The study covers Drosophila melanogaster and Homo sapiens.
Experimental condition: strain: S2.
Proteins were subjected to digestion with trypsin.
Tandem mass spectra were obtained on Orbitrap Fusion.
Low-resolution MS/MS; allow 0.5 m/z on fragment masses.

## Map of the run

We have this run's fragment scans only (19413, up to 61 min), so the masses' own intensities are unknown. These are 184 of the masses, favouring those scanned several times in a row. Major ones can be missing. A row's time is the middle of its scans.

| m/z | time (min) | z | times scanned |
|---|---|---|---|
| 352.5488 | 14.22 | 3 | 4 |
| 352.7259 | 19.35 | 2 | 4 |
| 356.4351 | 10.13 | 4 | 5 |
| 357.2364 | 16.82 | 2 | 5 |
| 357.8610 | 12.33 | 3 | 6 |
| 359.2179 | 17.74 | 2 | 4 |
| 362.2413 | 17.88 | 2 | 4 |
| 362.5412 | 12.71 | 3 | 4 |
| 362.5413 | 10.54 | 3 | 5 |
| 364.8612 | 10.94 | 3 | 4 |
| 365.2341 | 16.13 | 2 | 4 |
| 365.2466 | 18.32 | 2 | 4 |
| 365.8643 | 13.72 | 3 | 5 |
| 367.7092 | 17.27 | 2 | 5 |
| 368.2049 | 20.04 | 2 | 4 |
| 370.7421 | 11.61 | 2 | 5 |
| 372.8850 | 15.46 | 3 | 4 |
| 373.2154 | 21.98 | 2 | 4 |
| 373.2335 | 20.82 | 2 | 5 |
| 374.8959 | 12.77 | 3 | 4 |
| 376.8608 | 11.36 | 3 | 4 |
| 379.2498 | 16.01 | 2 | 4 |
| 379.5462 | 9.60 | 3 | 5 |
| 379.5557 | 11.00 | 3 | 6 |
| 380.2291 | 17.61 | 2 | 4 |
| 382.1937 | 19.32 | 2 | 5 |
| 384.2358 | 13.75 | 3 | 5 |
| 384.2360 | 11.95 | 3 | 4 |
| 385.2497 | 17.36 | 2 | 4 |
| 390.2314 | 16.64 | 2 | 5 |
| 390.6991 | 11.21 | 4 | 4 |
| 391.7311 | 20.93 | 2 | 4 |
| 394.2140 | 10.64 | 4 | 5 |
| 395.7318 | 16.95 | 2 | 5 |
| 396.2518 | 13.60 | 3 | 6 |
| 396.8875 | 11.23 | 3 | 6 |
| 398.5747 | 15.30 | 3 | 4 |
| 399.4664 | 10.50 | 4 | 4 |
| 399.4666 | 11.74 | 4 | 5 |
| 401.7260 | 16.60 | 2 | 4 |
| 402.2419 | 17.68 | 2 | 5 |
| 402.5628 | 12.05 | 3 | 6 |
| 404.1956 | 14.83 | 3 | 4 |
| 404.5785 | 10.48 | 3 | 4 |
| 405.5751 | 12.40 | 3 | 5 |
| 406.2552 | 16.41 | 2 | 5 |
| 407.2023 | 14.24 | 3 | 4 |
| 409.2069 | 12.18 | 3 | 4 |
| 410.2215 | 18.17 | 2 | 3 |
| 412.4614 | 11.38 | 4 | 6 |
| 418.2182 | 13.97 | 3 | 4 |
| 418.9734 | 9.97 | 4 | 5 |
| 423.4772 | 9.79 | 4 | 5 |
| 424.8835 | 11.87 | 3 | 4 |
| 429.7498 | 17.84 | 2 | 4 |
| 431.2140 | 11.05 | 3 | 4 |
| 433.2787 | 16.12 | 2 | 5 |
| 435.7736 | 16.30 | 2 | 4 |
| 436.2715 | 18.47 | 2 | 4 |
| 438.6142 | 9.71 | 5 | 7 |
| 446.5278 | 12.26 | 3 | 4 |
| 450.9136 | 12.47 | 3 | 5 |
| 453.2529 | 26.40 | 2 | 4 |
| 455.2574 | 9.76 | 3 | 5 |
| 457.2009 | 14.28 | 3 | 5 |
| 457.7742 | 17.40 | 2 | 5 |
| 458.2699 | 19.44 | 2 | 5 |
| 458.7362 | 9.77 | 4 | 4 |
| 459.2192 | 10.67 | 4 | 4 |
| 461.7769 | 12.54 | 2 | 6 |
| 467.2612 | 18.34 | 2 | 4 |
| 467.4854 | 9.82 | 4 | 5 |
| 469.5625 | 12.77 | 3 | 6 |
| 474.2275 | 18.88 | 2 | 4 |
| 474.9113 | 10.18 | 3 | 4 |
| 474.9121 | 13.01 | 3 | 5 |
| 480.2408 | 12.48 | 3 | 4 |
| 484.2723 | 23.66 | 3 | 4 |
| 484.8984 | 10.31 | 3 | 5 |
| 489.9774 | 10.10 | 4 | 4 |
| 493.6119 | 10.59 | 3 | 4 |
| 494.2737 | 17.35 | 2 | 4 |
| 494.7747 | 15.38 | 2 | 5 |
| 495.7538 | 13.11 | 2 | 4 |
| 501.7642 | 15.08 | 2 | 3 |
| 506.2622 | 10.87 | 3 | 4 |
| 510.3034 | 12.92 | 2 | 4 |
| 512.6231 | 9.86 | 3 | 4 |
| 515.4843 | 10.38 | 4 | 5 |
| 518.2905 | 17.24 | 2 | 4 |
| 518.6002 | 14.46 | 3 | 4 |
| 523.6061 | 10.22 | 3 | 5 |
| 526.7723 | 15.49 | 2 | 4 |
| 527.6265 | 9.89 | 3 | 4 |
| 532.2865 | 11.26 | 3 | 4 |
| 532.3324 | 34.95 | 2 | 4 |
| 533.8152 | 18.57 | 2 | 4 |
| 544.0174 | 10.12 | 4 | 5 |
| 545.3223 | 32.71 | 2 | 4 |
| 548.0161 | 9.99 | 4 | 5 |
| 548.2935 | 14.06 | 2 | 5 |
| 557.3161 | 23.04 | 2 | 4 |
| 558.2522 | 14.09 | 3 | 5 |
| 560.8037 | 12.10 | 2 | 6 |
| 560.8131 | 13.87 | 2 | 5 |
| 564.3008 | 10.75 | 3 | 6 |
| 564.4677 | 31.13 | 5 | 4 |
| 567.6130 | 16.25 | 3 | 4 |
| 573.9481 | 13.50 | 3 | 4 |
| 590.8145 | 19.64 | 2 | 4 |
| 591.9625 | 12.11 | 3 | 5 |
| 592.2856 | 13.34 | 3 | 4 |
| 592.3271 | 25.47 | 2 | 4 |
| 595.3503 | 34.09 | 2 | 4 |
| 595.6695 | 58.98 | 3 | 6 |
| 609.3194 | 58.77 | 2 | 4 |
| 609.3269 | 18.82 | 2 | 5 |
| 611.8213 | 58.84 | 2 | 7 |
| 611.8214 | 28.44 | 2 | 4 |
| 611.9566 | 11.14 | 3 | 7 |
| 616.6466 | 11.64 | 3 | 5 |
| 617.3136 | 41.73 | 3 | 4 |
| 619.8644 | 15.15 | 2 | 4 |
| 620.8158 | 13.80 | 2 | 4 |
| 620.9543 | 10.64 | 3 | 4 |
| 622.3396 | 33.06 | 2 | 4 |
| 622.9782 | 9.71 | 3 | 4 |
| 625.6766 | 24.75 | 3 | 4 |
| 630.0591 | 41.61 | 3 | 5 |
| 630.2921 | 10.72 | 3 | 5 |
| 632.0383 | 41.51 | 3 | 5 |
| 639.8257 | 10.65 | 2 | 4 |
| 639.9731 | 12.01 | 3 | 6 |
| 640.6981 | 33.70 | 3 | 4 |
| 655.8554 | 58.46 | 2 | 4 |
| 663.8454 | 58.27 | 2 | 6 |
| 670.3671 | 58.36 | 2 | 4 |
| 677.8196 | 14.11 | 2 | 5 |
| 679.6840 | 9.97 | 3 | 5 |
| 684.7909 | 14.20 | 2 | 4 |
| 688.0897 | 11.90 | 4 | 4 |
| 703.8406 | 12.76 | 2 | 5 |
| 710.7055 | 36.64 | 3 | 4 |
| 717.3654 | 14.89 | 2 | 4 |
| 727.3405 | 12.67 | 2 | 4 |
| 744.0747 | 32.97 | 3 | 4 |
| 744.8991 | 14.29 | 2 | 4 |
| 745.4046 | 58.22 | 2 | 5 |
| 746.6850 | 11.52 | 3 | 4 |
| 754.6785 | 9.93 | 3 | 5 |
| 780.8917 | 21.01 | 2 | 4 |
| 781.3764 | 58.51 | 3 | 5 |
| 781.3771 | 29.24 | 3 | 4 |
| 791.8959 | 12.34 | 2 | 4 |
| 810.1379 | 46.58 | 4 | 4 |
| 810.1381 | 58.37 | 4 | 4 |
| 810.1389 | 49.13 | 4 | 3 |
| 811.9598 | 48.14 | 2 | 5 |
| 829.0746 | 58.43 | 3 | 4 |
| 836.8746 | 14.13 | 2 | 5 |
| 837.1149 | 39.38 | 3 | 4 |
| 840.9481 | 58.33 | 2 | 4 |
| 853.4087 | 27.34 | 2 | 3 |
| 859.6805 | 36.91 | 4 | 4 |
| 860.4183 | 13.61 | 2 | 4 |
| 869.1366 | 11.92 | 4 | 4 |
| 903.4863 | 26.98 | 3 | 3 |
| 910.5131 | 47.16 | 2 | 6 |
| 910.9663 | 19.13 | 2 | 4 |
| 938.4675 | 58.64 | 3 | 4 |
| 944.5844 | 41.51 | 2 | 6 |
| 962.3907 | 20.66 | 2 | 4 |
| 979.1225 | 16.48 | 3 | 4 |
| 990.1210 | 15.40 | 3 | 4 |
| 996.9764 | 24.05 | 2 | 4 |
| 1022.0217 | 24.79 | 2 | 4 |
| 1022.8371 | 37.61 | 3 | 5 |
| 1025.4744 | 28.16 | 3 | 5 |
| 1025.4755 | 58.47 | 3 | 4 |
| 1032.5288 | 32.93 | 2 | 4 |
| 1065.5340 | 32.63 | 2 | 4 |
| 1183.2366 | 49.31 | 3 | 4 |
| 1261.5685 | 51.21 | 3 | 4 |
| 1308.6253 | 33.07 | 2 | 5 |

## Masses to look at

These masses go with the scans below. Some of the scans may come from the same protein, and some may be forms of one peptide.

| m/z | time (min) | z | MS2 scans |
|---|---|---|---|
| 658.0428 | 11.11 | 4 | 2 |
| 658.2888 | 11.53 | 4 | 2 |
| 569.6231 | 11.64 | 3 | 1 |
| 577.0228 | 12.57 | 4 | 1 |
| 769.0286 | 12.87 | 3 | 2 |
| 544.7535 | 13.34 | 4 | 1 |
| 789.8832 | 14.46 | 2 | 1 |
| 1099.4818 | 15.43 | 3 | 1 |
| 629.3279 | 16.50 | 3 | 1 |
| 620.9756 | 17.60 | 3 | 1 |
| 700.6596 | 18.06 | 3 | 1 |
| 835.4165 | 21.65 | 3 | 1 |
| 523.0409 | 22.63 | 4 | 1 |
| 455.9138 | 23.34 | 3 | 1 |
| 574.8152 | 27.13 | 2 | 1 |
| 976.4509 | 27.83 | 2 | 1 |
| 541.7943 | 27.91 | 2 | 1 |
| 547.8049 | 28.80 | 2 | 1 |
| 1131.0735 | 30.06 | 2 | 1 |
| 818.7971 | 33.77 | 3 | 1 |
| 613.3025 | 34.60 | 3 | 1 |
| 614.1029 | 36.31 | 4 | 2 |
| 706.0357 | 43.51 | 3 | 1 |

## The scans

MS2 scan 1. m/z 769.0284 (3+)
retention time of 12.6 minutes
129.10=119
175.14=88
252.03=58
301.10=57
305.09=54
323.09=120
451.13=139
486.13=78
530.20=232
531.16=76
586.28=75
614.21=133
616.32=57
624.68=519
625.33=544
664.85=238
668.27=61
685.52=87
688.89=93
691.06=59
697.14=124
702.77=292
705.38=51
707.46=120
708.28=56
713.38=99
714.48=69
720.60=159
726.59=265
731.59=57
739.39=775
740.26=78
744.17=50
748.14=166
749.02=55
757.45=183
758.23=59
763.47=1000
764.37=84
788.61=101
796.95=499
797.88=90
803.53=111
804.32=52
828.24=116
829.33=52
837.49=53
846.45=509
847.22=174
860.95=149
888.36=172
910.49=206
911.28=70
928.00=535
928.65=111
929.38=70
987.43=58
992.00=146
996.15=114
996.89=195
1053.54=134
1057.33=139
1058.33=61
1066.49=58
Interpreted peaks:
ion	m/z
y(1)	175.14
y(4)	530.20
y(5)²⁺	323.09
y(10)²⁺	624.68
y(13)²⁺	739.39
y(14)²⁺	796.95
y(15)²⁺	846.45
y(16)²⁺	928.00
y(17)²⁺	996.89
y(17)³⁺	664.85
y(18)²⁺	1053.54
y(19)³⁺	726.59
b(4)	451.13
b(5)	614.21
b(6)	713.38
b(7)	828.24
b(10)	1057.33
b(16)²⁺	888.36
y(15)-H2O²⁺	837.49
y(17)-H2O²⁺	987.43
y(4) M+1	531.16
b(7) M+1	829.33
b(10) M+1	1058.33
Interpretation: KANHYVN[+0.9840]GGDFGNREDQINR
Posterior probability: 98%
Source protein: Large ribosomal subunit protein uL30 (RpL7, P32100)

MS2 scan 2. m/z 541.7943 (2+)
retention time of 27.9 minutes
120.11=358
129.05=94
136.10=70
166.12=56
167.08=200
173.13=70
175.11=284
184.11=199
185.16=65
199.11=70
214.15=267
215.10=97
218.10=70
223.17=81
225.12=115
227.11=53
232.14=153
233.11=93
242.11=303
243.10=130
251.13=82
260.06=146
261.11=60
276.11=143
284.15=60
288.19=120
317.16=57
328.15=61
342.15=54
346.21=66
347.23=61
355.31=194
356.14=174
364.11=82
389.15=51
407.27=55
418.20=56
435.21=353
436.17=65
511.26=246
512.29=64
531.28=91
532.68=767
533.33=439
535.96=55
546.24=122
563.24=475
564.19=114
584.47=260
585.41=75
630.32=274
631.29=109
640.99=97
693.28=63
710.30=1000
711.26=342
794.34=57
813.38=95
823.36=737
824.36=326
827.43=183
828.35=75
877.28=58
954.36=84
Interpreted peaks:
ion	m/z
y(1)	175.11
y(2)	288.19
y(3)	435.21
y(4)	563.24
y(5)	710.30
y(6)	823.36
y(7)	954.36
b(2)	260.06
y(3)-NH3	418.20
y(4)-NH3	546.24
y(5)-NH3	693.28
b(2)-H2O	242.11
b(5)-H2O	630.32
a(2)	232.14
p-H2O²⁺	532.68
immonium F	120.11
y(3) M+1	436.17
y(4) M+1	564.19
b(5)-H2O M+1	631.29
y(5) M+1	711.26
y(6) M+1	824.36
Interpretation: QMIFQFIR
Posterior probability: 99%
Source protein: Dynamin (shi, P27619)

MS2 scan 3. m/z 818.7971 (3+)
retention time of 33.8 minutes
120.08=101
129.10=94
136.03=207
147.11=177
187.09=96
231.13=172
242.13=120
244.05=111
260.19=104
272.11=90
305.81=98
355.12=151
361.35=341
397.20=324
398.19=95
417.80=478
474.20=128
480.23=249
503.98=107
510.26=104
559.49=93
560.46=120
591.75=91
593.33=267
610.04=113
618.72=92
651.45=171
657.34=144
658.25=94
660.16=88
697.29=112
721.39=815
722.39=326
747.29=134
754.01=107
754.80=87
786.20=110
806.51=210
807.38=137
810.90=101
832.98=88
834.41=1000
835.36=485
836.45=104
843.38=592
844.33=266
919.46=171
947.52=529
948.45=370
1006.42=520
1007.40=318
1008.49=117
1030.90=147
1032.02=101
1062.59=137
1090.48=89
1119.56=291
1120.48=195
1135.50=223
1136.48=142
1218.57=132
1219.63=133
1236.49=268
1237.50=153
Interpreted peaks:
ion	m/z
y(1)	147.11
y(2)	260.19
y(3)	397.20
y(4)	510.26
y(5)	657.34
y(7)	843.38
y(8)	1006.42
y(9)	1135.50
y(10)	1236.49
y(10)²⁺	618.72
y(14)²⁺	810.90
b(4)	480.23
b(5)	593.33
b(6)	721.39
b(6)²⁺	361.35
b(7)	834.41
b(7)²⁺	417.80
b(8)	947.52
b(8)²⁺	474.20
b(9)	1062.59
b(10)	1119.56
b(10)²⁺	560.46
b(11)²⁺	610.04
y(2)-H2O	242.13
b(12)-H2O²⁺	651.45
a(1) or y(1)-H2O	129.10
b(14)²⁺ or a(7)	806.51
b(11) or y(10)-H2O	1218.57
immonium F	120.08
immonium Y	136.03
y(3) M+1	398.19
b(6) M+1	722.39
b(7) M+1	835.36
y(7) M+1	844.33
b(8) M+1	948.45
y(8) M+1	1007.40
b(10) M+1	1120.48
y(9) M+1	1136.48
y(10) M+1	1237.50
Interpretation: RPLILQLIN[+0.9840]GVTEYGEFLHIK
Posterior probability: 95%
Source protein: Dynamin (shi, P27619)

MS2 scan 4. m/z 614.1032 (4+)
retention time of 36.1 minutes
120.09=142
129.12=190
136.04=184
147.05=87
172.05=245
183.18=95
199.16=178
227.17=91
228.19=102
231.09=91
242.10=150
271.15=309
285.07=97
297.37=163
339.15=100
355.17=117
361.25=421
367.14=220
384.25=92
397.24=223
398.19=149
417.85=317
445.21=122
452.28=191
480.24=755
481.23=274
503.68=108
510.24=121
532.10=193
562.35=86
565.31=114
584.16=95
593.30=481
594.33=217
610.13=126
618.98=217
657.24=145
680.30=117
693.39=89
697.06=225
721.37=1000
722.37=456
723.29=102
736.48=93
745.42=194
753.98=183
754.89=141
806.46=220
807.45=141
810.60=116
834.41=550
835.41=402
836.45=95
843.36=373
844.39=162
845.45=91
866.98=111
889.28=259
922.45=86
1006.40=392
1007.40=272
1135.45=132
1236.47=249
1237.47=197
Against scan 3, the neutral mass is about 0.99 Da lighter. The peaks in common include scan 3's y(4), y(5), y(7), y(8), y(9), y(10), y(10)²⁺ and y(14)²⁺.
Interpreted peaks:
ion	m/z
y(1)	147.05
y(3)	397.24
y(3)²⁺	199.16
y(4)	510.24
y(5)	657.24
y(7)	843.36
y(8)	1006.40
y(8)²⁺	503.68
y(9)	1135.45
y(10)	1236.47
y(10)²⁺	618.98
y(12)²⁺	697.06
y(13)²⁺	753.98
y(14)²⁺	810.60
y(15)²⁺	866.98
b(3)	367.14
b(4)	480.24
b(5)	593.30
b(5)²⁺	297.37
b(6)	721.37
b(6)²⁺	361.25
b(7)²⁺	417.85
y(2)-H2O	242.10
a(3)	339.15
a(4)	452.28
a(5)	565.31
a(6)	693.39
a(7) or b(14)²⁺	806.46
b(7) or b(15)²⁺	834.41
immonium F	120.09
immonium Y	136.04
b(4) M+1	481.23
b(5) M+1	594.33
b(6) M+1	722.37
y(7) M+1	844.39
y(8) M+1	1007.40
y(10) M+1	1237.47
Interpretation: RPLILQLINGVTEYGEFLHIK
Posterior probability: 99%
Source protein: Dynamin (shi, P27619)

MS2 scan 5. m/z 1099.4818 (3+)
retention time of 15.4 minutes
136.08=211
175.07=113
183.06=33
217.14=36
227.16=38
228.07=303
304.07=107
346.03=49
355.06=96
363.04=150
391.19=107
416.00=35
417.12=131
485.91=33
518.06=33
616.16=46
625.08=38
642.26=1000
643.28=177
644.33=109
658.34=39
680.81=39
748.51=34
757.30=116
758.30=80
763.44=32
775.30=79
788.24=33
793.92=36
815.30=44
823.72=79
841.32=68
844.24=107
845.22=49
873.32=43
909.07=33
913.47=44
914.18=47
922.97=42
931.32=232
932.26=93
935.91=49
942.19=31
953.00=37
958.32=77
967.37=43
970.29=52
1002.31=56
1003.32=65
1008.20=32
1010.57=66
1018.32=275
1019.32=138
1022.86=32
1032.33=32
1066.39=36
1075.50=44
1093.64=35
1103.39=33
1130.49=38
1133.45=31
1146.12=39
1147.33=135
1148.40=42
Interpreted peaks:
ion	m/z
y(1)	175.07
y(2)	304.07
y(3)	417.12
y(5)	642.26
y(6)	757.30
y(7)	844.24
y(8)	931.32
y(9)	1018.32
y(10)	1147.33
b(3)	228.07
b(4)	391.19
b(8)	873.32
b(10)	1103.39
b(12)²⁺	680.81
b(15)²⁺	823.72
b(18)²⁺	967.37
a(4)	363.04
immonium Y	136.08
y(5) M+1	643.28
y(7) M+1	845.22
y(8) M+1	932.26
y(9) M+1	1019.32
y(10) M+1	1148.40
Interpretation: AGVYPEKQETQENGDESASEESSSDPQLER
Posterior probability: 99%
Source protein: Dynamin (shi, P27619)

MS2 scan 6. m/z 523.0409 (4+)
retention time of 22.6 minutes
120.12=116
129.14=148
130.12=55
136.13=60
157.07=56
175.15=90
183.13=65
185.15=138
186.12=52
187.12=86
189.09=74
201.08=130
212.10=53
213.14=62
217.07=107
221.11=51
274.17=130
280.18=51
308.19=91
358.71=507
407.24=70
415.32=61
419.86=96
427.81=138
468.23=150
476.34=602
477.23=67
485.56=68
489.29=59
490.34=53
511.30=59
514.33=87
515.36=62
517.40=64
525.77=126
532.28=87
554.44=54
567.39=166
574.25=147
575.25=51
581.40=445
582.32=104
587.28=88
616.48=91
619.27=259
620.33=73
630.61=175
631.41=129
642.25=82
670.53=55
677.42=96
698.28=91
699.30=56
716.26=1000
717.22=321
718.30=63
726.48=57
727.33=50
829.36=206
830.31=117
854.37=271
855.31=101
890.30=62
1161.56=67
Interpreted peaks:
ion	m/z
y(1)	175.15
y(2)	274.17
y(4)	532.28
y(5)	619.27
y(6)	716.26
y(6)²⁺	358.71
y(7)	829.36
b(7)	854.37
b(7)²⁺	427.81
b(8)²⁺	476.34
b(10)	1161.56
b(10)²⁺	581.40
b(11)²⁺	630.61
y(1)-H2O	157.07
y(6)-H2O	698.28
a(5)	642.25
immonium F	120.12
y(5) M+1	620.33
y(6) M+1	717.22
y(7) M+1	830.31
b(7) M+1	855.31
Interpretation: KFQHEALPPIVLPSEEVR
Posterior probability: 99%
Source protein: Bifunctional lysine-specific demethylase and histidyl-hydroxylase NO66 (NO66, Q7K4H4)

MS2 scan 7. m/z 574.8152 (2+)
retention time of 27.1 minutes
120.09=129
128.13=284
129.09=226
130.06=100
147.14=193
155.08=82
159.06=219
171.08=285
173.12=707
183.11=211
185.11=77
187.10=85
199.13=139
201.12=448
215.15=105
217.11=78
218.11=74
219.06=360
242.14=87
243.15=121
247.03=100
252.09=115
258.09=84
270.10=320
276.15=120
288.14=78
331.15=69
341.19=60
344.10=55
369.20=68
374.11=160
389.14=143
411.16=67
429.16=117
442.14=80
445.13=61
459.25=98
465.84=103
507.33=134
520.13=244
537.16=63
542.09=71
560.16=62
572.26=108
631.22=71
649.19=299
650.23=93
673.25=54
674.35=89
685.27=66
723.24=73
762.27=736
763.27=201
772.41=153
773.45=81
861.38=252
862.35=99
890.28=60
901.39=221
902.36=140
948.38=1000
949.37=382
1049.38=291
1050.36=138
Interpreted peaks:
ion	m/z
y(1)	147.14
y(2)	276.15
y(3)	389.14
y(4)	520.13
y(5)	649.19
y(6)	762.27
y(7)	861.38
y(8)	948.38
y(9)	1049.38
b(2)	201.12
b(3)	288.14
y(2)-H2O	258.09
y(5)-H2O	631.22
b(3)-H2O	270.10
b(4)-H2O	369.20
a(2)	173.12
y(5) M+1	650.23
y(6) M+1	763.27
y(7) M+1	862.35
y(8) M+1	949.37
y(9) M+1	1050.36
Interpretation: VTSVLEMLEK
Posterior probability: 99%
Source protein: Probable dimethyladenosine transferase (CG11837, Q9VAQ5)

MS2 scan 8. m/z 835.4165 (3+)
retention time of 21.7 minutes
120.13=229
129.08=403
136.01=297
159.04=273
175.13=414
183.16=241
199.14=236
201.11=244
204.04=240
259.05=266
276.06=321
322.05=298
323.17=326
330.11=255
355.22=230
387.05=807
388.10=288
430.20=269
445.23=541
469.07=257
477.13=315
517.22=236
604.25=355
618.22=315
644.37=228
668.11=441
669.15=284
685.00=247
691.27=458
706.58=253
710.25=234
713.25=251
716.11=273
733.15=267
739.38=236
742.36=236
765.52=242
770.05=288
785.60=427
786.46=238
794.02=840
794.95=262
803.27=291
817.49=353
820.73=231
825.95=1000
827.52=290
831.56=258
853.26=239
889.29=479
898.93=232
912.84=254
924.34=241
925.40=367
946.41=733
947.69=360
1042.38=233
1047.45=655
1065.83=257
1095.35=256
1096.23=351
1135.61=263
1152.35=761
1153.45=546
Interpreted peaks:
ion	m/z
y(1)	175.13
y(3)²⁺	159.04
y(4)	430.20
y(5)	517.22
y(5)²⁺	259.05
y(6)	604.25
y(7)	691.27
y(9)	889.29
y(10)	946.41
y(11)	1047.45
immonium F	120.13
Interpretation: TKENFPALGGGN[+0.9840]GGGVTGPTSSSIAAR
Posterior probability: 75%
Alternatives: TKEN[+0.9840]FPALGGGNGGGVTGPTSSSIAAR (confidence 10%)
Source protein: RING-type E3 ubiquitin transferase (CG11414, Q8IGT4)

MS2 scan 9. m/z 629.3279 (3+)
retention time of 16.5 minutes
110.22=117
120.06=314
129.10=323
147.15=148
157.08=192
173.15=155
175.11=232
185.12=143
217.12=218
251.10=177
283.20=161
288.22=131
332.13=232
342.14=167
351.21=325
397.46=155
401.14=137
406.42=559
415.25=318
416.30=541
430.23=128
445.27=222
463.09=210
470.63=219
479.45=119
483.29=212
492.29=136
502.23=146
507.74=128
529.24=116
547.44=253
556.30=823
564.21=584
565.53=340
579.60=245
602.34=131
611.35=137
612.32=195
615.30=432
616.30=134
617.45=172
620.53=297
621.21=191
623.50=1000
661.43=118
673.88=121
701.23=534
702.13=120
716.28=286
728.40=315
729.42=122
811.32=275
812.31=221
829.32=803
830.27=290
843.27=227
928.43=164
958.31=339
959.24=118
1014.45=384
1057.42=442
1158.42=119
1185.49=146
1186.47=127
Interpreted peaks:
ion	m/z
y(1)	175.11
y(3)	463.09
y(4)	564.21
y(5)	701.23
y(5)²⁺	351.21
y(6)	829.32
y(7)	958.31
y(8)	1057.42
y(9)	1158.42
y(9)²⁺	579.60
b(3)	401.14
b(4)	502.23
b(5)	615.30
b(6)	728.40
b(7)²⁺	415.25
b(8)	928.43
b(10)	1185.49
y(1)-H2O	157.08
y(6)-H2O	811.32
y(7)-H2O²⁺	470.63
b(7)-H2O²⁺	406.42
a(1)	129.10
y(8)²⁺ or b(9)²⁺	529.24
p-H2O³⁺	623.50
immonium F	120.06
b(5) M+1	616.30
y(5) M+1	702.13
b(6) M+1	729.42
y(6) M+1	830.27
y(7) M+1	959.24
b(10) M+1	1186.47
Interpretation: RPFTIITVEQHTQC[+57.0215]R
Posterior probability: 99%
Source protein: LD28763p (Pvf1, Q9VWP6)

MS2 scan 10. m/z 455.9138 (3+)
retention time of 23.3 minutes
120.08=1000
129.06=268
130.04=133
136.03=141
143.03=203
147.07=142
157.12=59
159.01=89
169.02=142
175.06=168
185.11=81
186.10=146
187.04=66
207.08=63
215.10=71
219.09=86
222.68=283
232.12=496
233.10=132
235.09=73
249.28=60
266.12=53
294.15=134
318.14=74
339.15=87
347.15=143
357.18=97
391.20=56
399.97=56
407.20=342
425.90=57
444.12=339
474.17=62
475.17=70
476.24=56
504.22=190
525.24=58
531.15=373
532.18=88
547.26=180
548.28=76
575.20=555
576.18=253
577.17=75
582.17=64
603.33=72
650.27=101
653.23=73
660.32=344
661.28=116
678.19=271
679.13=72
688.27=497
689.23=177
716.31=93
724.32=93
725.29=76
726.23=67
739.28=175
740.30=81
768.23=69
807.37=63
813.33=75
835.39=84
Interpreted peaks:
ion	m/z
y(1)	175.06
y(2)	232.12
y(3)	347.15
y(4)	444.12
y(4)²⁺	222.68
y(5)	531.15
y(5)²⁺	266.12
y(6)	678.19
b(3)	357.18
b(4)	504.22
b(5)	575.20
b(6)	688.27
b(7)	835.39
y(2)-NH3	215.10
b(3)-H2O	339.15
a(1)	129.06
immonium F	120.08
y(5) M+1	532.18
b(5) M+1	576.18
y(6) M+1	679.13
b(6) M+1	689.23
Interpretation: RVTFALFSPDGR
Posterior probability: 99%
Source protein: Dynamin (shi, P27619)

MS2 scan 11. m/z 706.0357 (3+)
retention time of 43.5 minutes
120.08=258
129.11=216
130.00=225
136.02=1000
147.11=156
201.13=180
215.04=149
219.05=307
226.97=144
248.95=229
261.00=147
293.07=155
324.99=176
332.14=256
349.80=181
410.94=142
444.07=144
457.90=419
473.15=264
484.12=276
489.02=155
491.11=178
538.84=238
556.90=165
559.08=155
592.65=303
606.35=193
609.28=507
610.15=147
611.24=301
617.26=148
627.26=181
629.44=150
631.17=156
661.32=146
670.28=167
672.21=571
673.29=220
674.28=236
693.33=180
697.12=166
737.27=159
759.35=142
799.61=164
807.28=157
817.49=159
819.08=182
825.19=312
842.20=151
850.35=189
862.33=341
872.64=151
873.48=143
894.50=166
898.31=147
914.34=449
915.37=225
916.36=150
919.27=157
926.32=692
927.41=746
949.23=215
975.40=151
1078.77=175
Interpreted peaks:
ion	m/z
y(1)	147.11
y(5)	609.28
y(7)	825.19
y(8)	926.32
b(2)	219.05
b(3)	332.14
b(5)	559.08
b(6)	672.21
b(8)	914.34
b(8)²⁺	457.90
y(1)-NH3	130.00
y(7)-H2O	807.28
immonium Y	136.02
y(5) M+1	610.15
b(6) M+1	673.29
b(8) M+1	915.37
Interpretation: M[+15.9949]ALVQLLEYLTSELM[+15.9949]TTK
Posterior probability: 99%
Source protein: SD08037p (CG5913, Q960C1)

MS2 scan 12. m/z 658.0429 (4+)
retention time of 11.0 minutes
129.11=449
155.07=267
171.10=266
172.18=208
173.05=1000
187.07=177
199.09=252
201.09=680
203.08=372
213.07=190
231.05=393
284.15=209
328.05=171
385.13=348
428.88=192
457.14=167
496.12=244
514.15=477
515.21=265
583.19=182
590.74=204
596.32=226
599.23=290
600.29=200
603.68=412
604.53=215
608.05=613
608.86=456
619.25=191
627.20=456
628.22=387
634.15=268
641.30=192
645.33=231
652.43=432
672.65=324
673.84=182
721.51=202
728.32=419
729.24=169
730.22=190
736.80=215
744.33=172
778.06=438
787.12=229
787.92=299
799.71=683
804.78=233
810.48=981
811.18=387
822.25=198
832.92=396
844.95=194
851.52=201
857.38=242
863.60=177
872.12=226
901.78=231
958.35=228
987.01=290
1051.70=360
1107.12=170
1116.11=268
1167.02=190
Interpreted peaks:
ion	m/z
y(2)	284.15
y(3)	385.13
y(4)	514.15
y(5)	627.20
y(6)	728.32
y(7)	857.38
y(11)²⁺	672.65
y(12)²⁺	730.22
y(15)²⁺	901.78
y(17)²⁺	987.01
y(18)²⁺	1051.70
y(19)²⁺	1116.11
y(19)³⁺	744.33
y(20)³⁺	778.06
y(21)³⁺	810.48
b(2)	201.09
y(1)-H2O	129.11
b(12)-H2O²⁺	634.15
a(2)	173.05
y(8) or y(16)²⁺	958.35
y(6) M+1	729.24
Interpretation: AEPTEEGNNNNDEKETETIETHK
Posterior probability: 99%
Source protein: Bifunctional lysine-specific demethylase and histidyl-hydroxylase NO66 (NO66, Q7K4H4)

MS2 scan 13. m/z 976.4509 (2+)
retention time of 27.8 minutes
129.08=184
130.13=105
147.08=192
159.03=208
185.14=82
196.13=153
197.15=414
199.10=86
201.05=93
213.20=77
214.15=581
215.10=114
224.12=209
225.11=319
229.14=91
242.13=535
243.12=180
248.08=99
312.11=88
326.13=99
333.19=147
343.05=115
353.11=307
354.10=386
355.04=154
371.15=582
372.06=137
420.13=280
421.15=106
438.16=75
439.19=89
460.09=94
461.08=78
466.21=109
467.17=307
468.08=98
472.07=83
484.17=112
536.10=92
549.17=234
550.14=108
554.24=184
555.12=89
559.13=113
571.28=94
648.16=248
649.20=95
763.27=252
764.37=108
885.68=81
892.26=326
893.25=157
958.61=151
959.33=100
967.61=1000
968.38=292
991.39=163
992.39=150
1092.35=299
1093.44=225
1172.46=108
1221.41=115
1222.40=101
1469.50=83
Interpreted peaks:
ion	m/z
y(1)	147.08
y(2)	333.19
y(3)	420.13
y(4)	549.17
y(5)	648.16
y(6)	763.27
y(7)	892.26
y(8)	991.39
y(9)	1092.35
y(10)	1221.41
b(2)	242.13
b(3)	371.15
b(4)	484.17
b(5)	571.28
y(1)-H2O	129.08
b(2)-H2O	224.12
b(2)-NH3	225.11
b(3)-H2O	353.11
b(3)-NH3	354.10
b(4)-H2O	466.21
b(4)-NH3	467.17
b(5)-NH3	554.24
b(10)-NH3	1172.46
a(2)	214.15
a(3)	343.05
p-H2O²⁺	967.61
immonium W	159.03
b(3) M+1	372.06
y(3) M+1	421.15
b(4)-NH3 M+1	468.08
y(4) M+1	550.14
b(5)-NH3 M+1	555.12
y(5) M+1	649.20
y(6) M+1	764.37
y(7) M+1	893.25
y(9) M+1	1093.44
y(10) M+1	1222.40
Interpretation: QLELSC[+57.0215]ETVEDVESWK
Posterior probability: 99%
Source protein: Dynamin (shi, P27619)

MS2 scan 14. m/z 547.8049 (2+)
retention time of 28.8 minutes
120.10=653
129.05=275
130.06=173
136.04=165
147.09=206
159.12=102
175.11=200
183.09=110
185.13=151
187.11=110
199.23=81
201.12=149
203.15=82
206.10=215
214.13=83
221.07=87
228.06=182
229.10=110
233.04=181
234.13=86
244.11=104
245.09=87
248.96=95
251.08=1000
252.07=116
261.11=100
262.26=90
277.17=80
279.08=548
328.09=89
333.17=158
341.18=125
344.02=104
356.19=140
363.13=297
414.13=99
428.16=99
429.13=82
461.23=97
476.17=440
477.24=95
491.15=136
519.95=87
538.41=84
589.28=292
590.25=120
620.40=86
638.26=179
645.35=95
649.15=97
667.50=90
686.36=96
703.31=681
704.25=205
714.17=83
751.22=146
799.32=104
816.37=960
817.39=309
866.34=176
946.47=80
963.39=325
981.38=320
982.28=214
Interpreted peaks:
ion	m/z
y(1)	175.11
y(3)	363.13
y(4)	476.17
y(5)	589.28
y(6)	703.31
y(7)	816.37
y(8)	963.39
b(2)	279.08
y(8)-NH3	946.47
b(2)-H2O	261.11
a(2)	251.08
immonium F	120.10
y(4) M+1	477.24
y(5) M+1	590.25
y(6) M+1	704.25
y(7) M+1	817.39
Interpretation: MFLNLLSTR
Posterior probability: 99%
Source protein: GTP-binding protein 1 (Gtpbp1, Q8MS03)

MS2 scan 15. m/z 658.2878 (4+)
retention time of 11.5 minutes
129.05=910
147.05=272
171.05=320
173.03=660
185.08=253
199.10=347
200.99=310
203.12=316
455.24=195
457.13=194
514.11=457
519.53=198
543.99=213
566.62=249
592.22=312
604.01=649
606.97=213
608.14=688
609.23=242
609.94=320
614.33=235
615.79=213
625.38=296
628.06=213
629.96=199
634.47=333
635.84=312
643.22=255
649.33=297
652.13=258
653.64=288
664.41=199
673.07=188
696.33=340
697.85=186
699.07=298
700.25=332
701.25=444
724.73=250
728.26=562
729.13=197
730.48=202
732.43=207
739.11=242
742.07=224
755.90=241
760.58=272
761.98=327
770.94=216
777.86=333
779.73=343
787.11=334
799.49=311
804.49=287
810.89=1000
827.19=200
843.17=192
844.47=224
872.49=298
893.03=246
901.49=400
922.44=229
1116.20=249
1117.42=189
Interpreted peaks:
ion	m/z
y(1)	147.05
y(4)	514.11
y(6)	728.26
y(11)²⁺	673.07
y(12)²⁺	730.48
y(13)²⁺	787.11
y(14)²⁺	844.47
y(15)²⁺	901.49
y(19)²⁺	1116.20
y(21)³⁺	810.89
b(2)	200.99
y(1)-H2O	129.05
a(2)	173.03
y(6) M+1	729.13
Interpretation: AEPTEEGN[+0.9840]NNNDEKETETIETHK
Posterior probability: 50%
Alternatives: AEPTEEGNN[+0.9840]NNDEKETETIETHK (confidence 25%); AEPTEEGNNN[+0.9840]NDEKETETIETHK (confidence 10%)
The fragments leave the site open.
Source protein: Bifunctional lysine-specific demethylase and histidyl-hydroxylase NO66 (NO66, Q7K4H4)

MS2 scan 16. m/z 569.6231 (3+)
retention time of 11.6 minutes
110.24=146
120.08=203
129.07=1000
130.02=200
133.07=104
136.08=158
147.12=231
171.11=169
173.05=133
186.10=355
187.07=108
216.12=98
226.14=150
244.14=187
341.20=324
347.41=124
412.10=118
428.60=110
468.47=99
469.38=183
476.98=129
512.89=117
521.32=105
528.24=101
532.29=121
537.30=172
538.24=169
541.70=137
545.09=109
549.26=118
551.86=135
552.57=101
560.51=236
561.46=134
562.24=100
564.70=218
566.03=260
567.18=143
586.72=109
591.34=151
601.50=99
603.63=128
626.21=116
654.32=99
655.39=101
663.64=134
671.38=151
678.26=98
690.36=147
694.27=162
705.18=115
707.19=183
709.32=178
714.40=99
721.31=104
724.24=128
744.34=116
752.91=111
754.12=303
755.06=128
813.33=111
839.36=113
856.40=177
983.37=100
Interpreted peaks:
ion	m/z
y(1)	147.12
y(2)	244.14
y(3)	341.20
y(3)²⁺	171.11
y(4)	469.38
y(7)	813.33
y(10)²⁺	564.70
b(2)	216.12
y(1)-H2O	129.07
y(2)-H2O	226.14
y(5)-NH3	549.26
b(7) or y(6)-NH3	709.32
Interpretation: KSLPPGEANSC[+57.0215]PQPPK
Posterior probability: 99%
Source protein: Bifunctional lysine-specific demethylase and histidyl-hydroxylase NO66 (NO66, Q7K4H4)

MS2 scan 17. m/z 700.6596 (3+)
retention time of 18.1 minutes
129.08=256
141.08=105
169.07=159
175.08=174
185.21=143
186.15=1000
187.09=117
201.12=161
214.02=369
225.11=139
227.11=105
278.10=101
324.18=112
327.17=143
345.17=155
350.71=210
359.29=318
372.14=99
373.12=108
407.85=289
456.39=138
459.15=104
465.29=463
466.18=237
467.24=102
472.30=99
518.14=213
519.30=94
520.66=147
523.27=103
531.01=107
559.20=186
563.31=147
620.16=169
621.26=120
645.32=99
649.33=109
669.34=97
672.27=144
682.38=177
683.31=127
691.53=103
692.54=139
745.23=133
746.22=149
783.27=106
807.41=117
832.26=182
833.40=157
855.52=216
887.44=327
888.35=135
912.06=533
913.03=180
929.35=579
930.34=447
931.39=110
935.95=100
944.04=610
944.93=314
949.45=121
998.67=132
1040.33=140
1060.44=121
Interpreted peaks:
ion	m/z
y(1)	175.08
y(4)	559.20
y(5)	745.23
y(5)²⁺	373.12
y(6)	832.26
y(7)	929.35
y(7)²⁺	465.29
y(8)	1060.44
y(11)²⁺	692.54
b(2)	186.15
b(5)	523.27
b(6)	620.16
b(7)²⁺	359.29
b(8)²⁺	407.85
b(9)²⁺	456.39
b(10)	1040.33
b(10)²⁺	520.66
b(13)-H2O²⁺	669.34
Interpretation: ANEHAPPPPEMPSWQQQR
Posterior probability: 99%
Source protein: SD08037p (CG5913, Q960C1)

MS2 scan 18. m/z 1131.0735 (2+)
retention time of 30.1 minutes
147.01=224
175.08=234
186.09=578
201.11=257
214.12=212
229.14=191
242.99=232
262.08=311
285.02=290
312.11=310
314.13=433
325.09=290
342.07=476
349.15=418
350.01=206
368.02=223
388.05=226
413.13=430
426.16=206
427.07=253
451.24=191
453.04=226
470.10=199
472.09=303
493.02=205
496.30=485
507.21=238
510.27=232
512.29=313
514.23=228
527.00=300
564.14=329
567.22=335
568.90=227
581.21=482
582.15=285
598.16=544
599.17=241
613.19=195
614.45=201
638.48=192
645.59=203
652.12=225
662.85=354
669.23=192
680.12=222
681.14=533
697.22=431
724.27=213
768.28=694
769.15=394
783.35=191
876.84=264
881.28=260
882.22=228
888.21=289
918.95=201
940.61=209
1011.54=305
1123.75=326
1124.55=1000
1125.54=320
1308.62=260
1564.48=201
Interpreted peaks:
ion	m/z
y(1)	175.08
y(2)	262.08
y(3)	349.15
y(4)	496.30
y(5)	567.22
y(6)	681.14
y(7)	768.28
y(8)	881.28
y(10)	1124.55
y(12)	1308.62
y(15)	1564.48
b(2)	186.09
b(3)	285.02
b(5)	527.00
b(6)	598.16
b(7)	697.22
b(5)-NH3	510.27
b(6)-NH3	581.21
b(7)-NH3	680.12
a(7)	669.23
b(6) M+1	599.17
y(7) M+1	769.15
y(10) M+1	1125.54
Interpretation: GQVNQAVGQAAINELSNAFSSR
Posterior probability: 90%
Source protein: Dynamin (shi, P27619)

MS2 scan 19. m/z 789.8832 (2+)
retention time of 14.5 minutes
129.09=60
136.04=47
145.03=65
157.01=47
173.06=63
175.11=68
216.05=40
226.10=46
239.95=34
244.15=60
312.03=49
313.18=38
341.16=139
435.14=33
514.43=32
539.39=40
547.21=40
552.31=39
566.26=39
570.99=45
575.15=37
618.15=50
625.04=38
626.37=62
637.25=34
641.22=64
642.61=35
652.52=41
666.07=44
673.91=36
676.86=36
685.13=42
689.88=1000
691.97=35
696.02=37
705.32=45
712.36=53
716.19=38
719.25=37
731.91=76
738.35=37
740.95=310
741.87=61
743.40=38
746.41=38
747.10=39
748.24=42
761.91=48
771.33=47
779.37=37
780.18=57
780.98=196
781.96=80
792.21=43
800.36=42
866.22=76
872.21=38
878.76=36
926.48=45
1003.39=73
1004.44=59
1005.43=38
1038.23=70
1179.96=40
Interpreted peaks:
ion	m/z
y(2)	244.15
y(3)	341.16
y(5)	566.26
y(13)²⁺	689.88
b(7)	652.52
y(1)-H2O	129.09
a(2)	173.06
p-H2O²⁺	780.98
Interpretation: SLPPGEANSC[+57.0215]PQPPK
Posterior probability: 99%
Source protein: Bifunctional lysine-specific demethylase and histidyl-hydroxylase NO66 (NO66, Q7K4H4)

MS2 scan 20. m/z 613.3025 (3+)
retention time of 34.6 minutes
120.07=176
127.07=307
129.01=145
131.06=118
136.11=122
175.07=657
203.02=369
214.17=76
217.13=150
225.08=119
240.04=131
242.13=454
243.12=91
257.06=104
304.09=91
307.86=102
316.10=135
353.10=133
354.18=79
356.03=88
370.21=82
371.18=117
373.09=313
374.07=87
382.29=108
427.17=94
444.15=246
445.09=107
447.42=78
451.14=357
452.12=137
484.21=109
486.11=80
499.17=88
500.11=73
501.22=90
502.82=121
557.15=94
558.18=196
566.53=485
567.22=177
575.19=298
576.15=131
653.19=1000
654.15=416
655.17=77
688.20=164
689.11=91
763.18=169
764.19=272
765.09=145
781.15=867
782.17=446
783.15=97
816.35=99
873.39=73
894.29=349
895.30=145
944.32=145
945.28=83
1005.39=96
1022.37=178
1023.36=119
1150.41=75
Interpreted peaks:
ion	m/z
y(1)	175.07
y(2)	304.09
y(3)	451.14
y(5)	653.19
y(6)	781.15
y(7)	894.29
y(7)²⁺	447.42
y(8)	1022.37
y(9)	1150.41
b(2)	203.02
b(3)	316.10
b(4)	444.15
b(5)	575.19
b(6)	688.20
b(7)	816.35
b(8)	944.32
y(8)-NH3	1005.39
y(8)-H2O²⁺	502.82
b(4)-NH3	427.17
b(5)-H2O	557.15
b(5)-NH3	558.18
immonium F	120.07
y(3) M+1	452.12
b(5) M+1	576.15
y(5) M+1	654.15
b(6) M+1	689.11
y(6) M+1	782.17
y(7) M+1	895.30
b(8) M+1	945.28
y(8) M+1	1023.36
Interpretation: AMLQMIQQLQSDFER
Posterior probability: 99%
Source protein: Dynamin (shi, P27619)

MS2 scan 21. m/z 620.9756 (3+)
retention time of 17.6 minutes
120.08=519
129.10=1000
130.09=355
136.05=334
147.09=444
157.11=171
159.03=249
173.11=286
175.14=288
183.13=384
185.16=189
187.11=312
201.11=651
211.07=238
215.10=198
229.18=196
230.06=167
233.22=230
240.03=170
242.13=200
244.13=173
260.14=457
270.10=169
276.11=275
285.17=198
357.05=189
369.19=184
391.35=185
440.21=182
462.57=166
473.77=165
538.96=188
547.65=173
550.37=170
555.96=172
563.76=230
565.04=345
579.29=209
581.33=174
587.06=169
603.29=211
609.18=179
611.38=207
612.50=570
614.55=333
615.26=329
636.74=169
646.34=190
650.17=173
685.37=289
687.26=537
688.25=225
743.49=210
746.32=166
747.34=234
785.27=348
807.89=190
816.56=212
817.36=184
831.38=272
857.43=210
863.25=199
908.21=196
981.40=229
Interpreted peaks:
ion	m/z
y(1)	147.09
y(2)	260.14
y(7)	687.26
y(10)²⁺	550.37
y(11)²⁺	614.55
b(2)	229.18
b(10)²⁺	636.74
y(1)-H2O	129.10
y(2)-H2O	242.13
b(2)-H2O	211.07
a(2)	201.11
p-H2O³⁺	615.26
immonium F	120.08
y(7) M+1	688.25
Interpretation: EVEEFKHFQPGDASIK
Posterior probability: 99%
Source protein: Dynamin (shi, P27619)

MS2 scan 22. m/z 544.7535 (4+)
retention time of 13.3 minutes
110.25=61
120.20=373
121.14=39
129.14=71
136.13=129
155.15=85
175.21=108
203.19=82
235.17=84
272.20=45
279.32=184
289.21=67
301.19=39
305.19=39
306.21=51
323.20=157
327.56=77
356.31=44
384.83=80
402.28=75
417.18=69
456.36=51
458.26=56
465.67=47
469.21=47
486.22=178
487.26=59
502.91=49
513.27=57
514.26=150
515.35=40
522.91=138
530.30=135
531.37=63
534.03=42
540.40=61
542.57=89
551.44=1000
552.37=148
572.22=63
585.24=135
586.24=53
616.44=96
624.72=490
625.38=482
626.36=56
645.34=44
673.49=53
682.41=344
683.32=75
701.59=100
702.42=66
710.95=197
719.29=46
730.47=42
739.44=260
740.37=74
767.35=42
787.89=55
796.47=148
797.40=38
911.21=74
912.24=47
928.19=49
Against scan 1, the neutral mass is about 129.08 Da lighter. Shared peaks include that scan's y(1), y(4), y(10)²⁺, y(13)²⁺ and y(14)²⁺.
Interpreted peaks:
ion	m/z
y(1)	175.21
y(2)	289.21
y(3)	402.28
y(4)	530.30
y(5)	645.34
y(8)²⁺	522.91
y(9)²⁺	551.44
y(10)²⁺	624.72
y(11)²⁺	682.41
y(12)²⁺	710.95
y(13)²⁺	739.44
y(14)²⁺	796.47
b(3)	323.20
b(4)	486.22
b(5)	585.24
y(4)-NH3	513.27
b(3)-H2O	305.19
b(3)-NH3	306.21
b(4)-NH3	469.21
a(4)	458.26
immonium F	120.20
immonium Y	136.13
b(4) M+1	487.26
y(4) M+1	531.37
b(5) M+1	586.24
Interpretation: ANHYVNGGDFGNREDQINR
Posterior probability: 99%
Source protein: Large ribosomal subunit protein uL30 (RpL7, P32100)

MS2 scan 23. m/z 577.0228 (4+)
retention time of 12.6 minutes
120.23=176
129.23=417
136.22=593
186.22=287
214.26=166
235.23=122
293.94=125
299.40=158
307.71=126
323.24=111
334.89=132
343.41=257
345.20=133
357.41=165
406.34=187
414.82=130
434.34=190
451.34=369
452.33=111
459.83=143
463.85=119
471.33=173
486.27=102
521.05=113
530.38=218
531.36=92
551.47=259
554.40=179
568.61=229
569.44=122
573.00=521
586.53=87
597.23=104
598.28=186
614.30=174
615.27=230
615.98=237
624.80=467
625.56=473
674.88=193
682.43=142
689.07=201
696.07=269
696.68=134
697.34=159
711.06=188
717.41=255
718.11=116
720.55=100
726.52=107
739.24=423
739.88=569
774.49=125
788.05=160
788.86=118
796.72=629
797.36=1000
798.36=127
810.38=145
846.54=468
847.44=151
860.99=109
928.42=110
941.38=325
Same neutral mass as scan 1, at another charge and at about the same time. Recurring here: that scan's b(4), b(5), y(4), y(10)²⁺, y(13)²⁺, y(14)²⁺ and y(15)²⁺.
Interpreted peaks:
ion	m/z
y(4)	530.38
y(6)	774.49
y(9)²⁺	551.47
y(10)²⁺	624.80
y(11)²⁺	682.43
y(13)²⁺	739.24
y(14)²⁺	796.72
y(15)²⁺	846.54
b(4)	451.34
b(5)	614.30
b(5)²⁺	307.71
b(6)²⁺	357.41
b(7)²⁺	414.82
b(5)-NH3	597.23
b(7)-H2O	810.38
immonium F	120.23
immonium Y	136.22
b(4) M+1	452.33
y(4) M+1	531.36
Interpretation: KANHYVN[+0.9840]GGDFGNREDQINR
Posterior probability: 95%
Source protein: Large ribosomal subunit protein uL30 (RpL7, P32100)

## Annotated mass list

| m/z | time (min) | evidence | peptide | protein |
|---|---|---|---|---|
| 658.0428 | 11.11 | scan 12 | AEPTEEGNNNNDEKETETIETHK | NO66 |
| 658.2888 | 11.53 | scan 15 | AEPTEEGN[+0.9840]NNNDEKETETIETHK (site uncertain) | NO66 |
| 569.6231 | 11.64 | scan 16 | KSLPPGEANSC[+57.0215]PQPPK | NO66 |
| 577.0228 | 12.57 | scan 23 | KANHYVN[+0.9840]GGDFGNREDQINR | RpL7 |
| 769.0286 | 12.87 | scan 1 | KANHYVN[+0.9840]GGDFGNREDQINR | RpL7 |
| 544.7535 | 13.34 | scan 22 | ANHYVNGGDFGNREDQINR | RpL7 |
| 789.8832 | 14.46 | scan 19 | SLPPGEANSC[+57.0215]PQPPK | NO66 |
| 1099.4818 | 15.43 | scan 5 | AGVYPEKQETQENGDESASEESSSDPQLER | shi |
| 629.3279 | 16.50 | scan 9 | RPFTIITVEQHTQC[+57.0215]R | Pvf1 |
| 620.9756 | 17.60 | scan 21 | EVEEFKHFQPGDASIK | shi |
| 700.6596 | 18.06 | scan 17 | ANEHAPPPPEMPSWQQQR | SD08037p (Q960C1) |
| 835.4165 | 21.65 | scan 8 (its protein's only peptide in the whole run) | TKENFPALGGGN[+0.9840]GGGVTGPTSSSIAAR (uncertain) | RING-type E3 ubiquitin transferase (Q8IGT4) (rests on one peptide) |
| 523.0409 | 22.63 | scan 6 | KFQHEALPPIVLPSEEVR | NO66 |
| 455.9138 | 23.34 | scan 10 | RVTFALFSPDGR | shi |
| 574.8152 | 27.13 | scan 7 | VTSVLEMLEK | CG11837 |
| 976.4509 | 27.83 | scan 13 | QLELSC[+57.0215]ETVEDVESWK | shi |
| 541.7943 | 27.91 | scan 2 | QMIFQFIR | shi |
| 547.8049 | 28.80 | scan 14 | MFLNLLSTR | Gtpbp1 |
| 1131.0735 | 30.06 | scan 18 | GQVNQAVGQAAINELSNAFSSR | shi |
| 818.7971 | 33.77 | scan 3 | RPLILQLIN[+0.9840]GVTEYGEFLHIK | shi |
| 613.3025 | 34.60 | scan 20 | AMLQMIQQLQSDFER | shi |
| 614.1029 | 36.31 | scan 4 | RPLILQLINGVTEYGEFLHIK | shi |
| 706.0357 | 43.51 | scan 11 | M[+15.9949]ALVQLLEYLTSELM[+15.9949]TTK | SD08037p (Q960C1) |

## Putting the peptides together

- Scans 1, 22 and 23: 2 peptides of Large ribosomal subunit protein uL30 (RpL7, P32100). These scans cover residues 227-246 of its 252 residues.
- Scans 2, 3, 4, 5, 10, 13, 18, 20 and 21: 8 peptides of Dynamin (shi, P27619). These scans cover residues 62-82, 153-160, 305-320, 323-337, 579-590, 598-613, 619-648 and 854-875 of its 877 residues.
- Scans 6, 12, 15, 16 and 19: 4 peptides of Bifunctional lysine-specific demethylase and histidyl-hydroxylase NO66 (NO66, Q7K4H4). These scans cover residues 154-169, 184-206 and 517-534 of its 653 residues.
- Scans 11 and 17: 2 peptides of SD08037p (CG5913, Q960C1). These scans cover residues 102-119 and 313-330 of its 455 residues.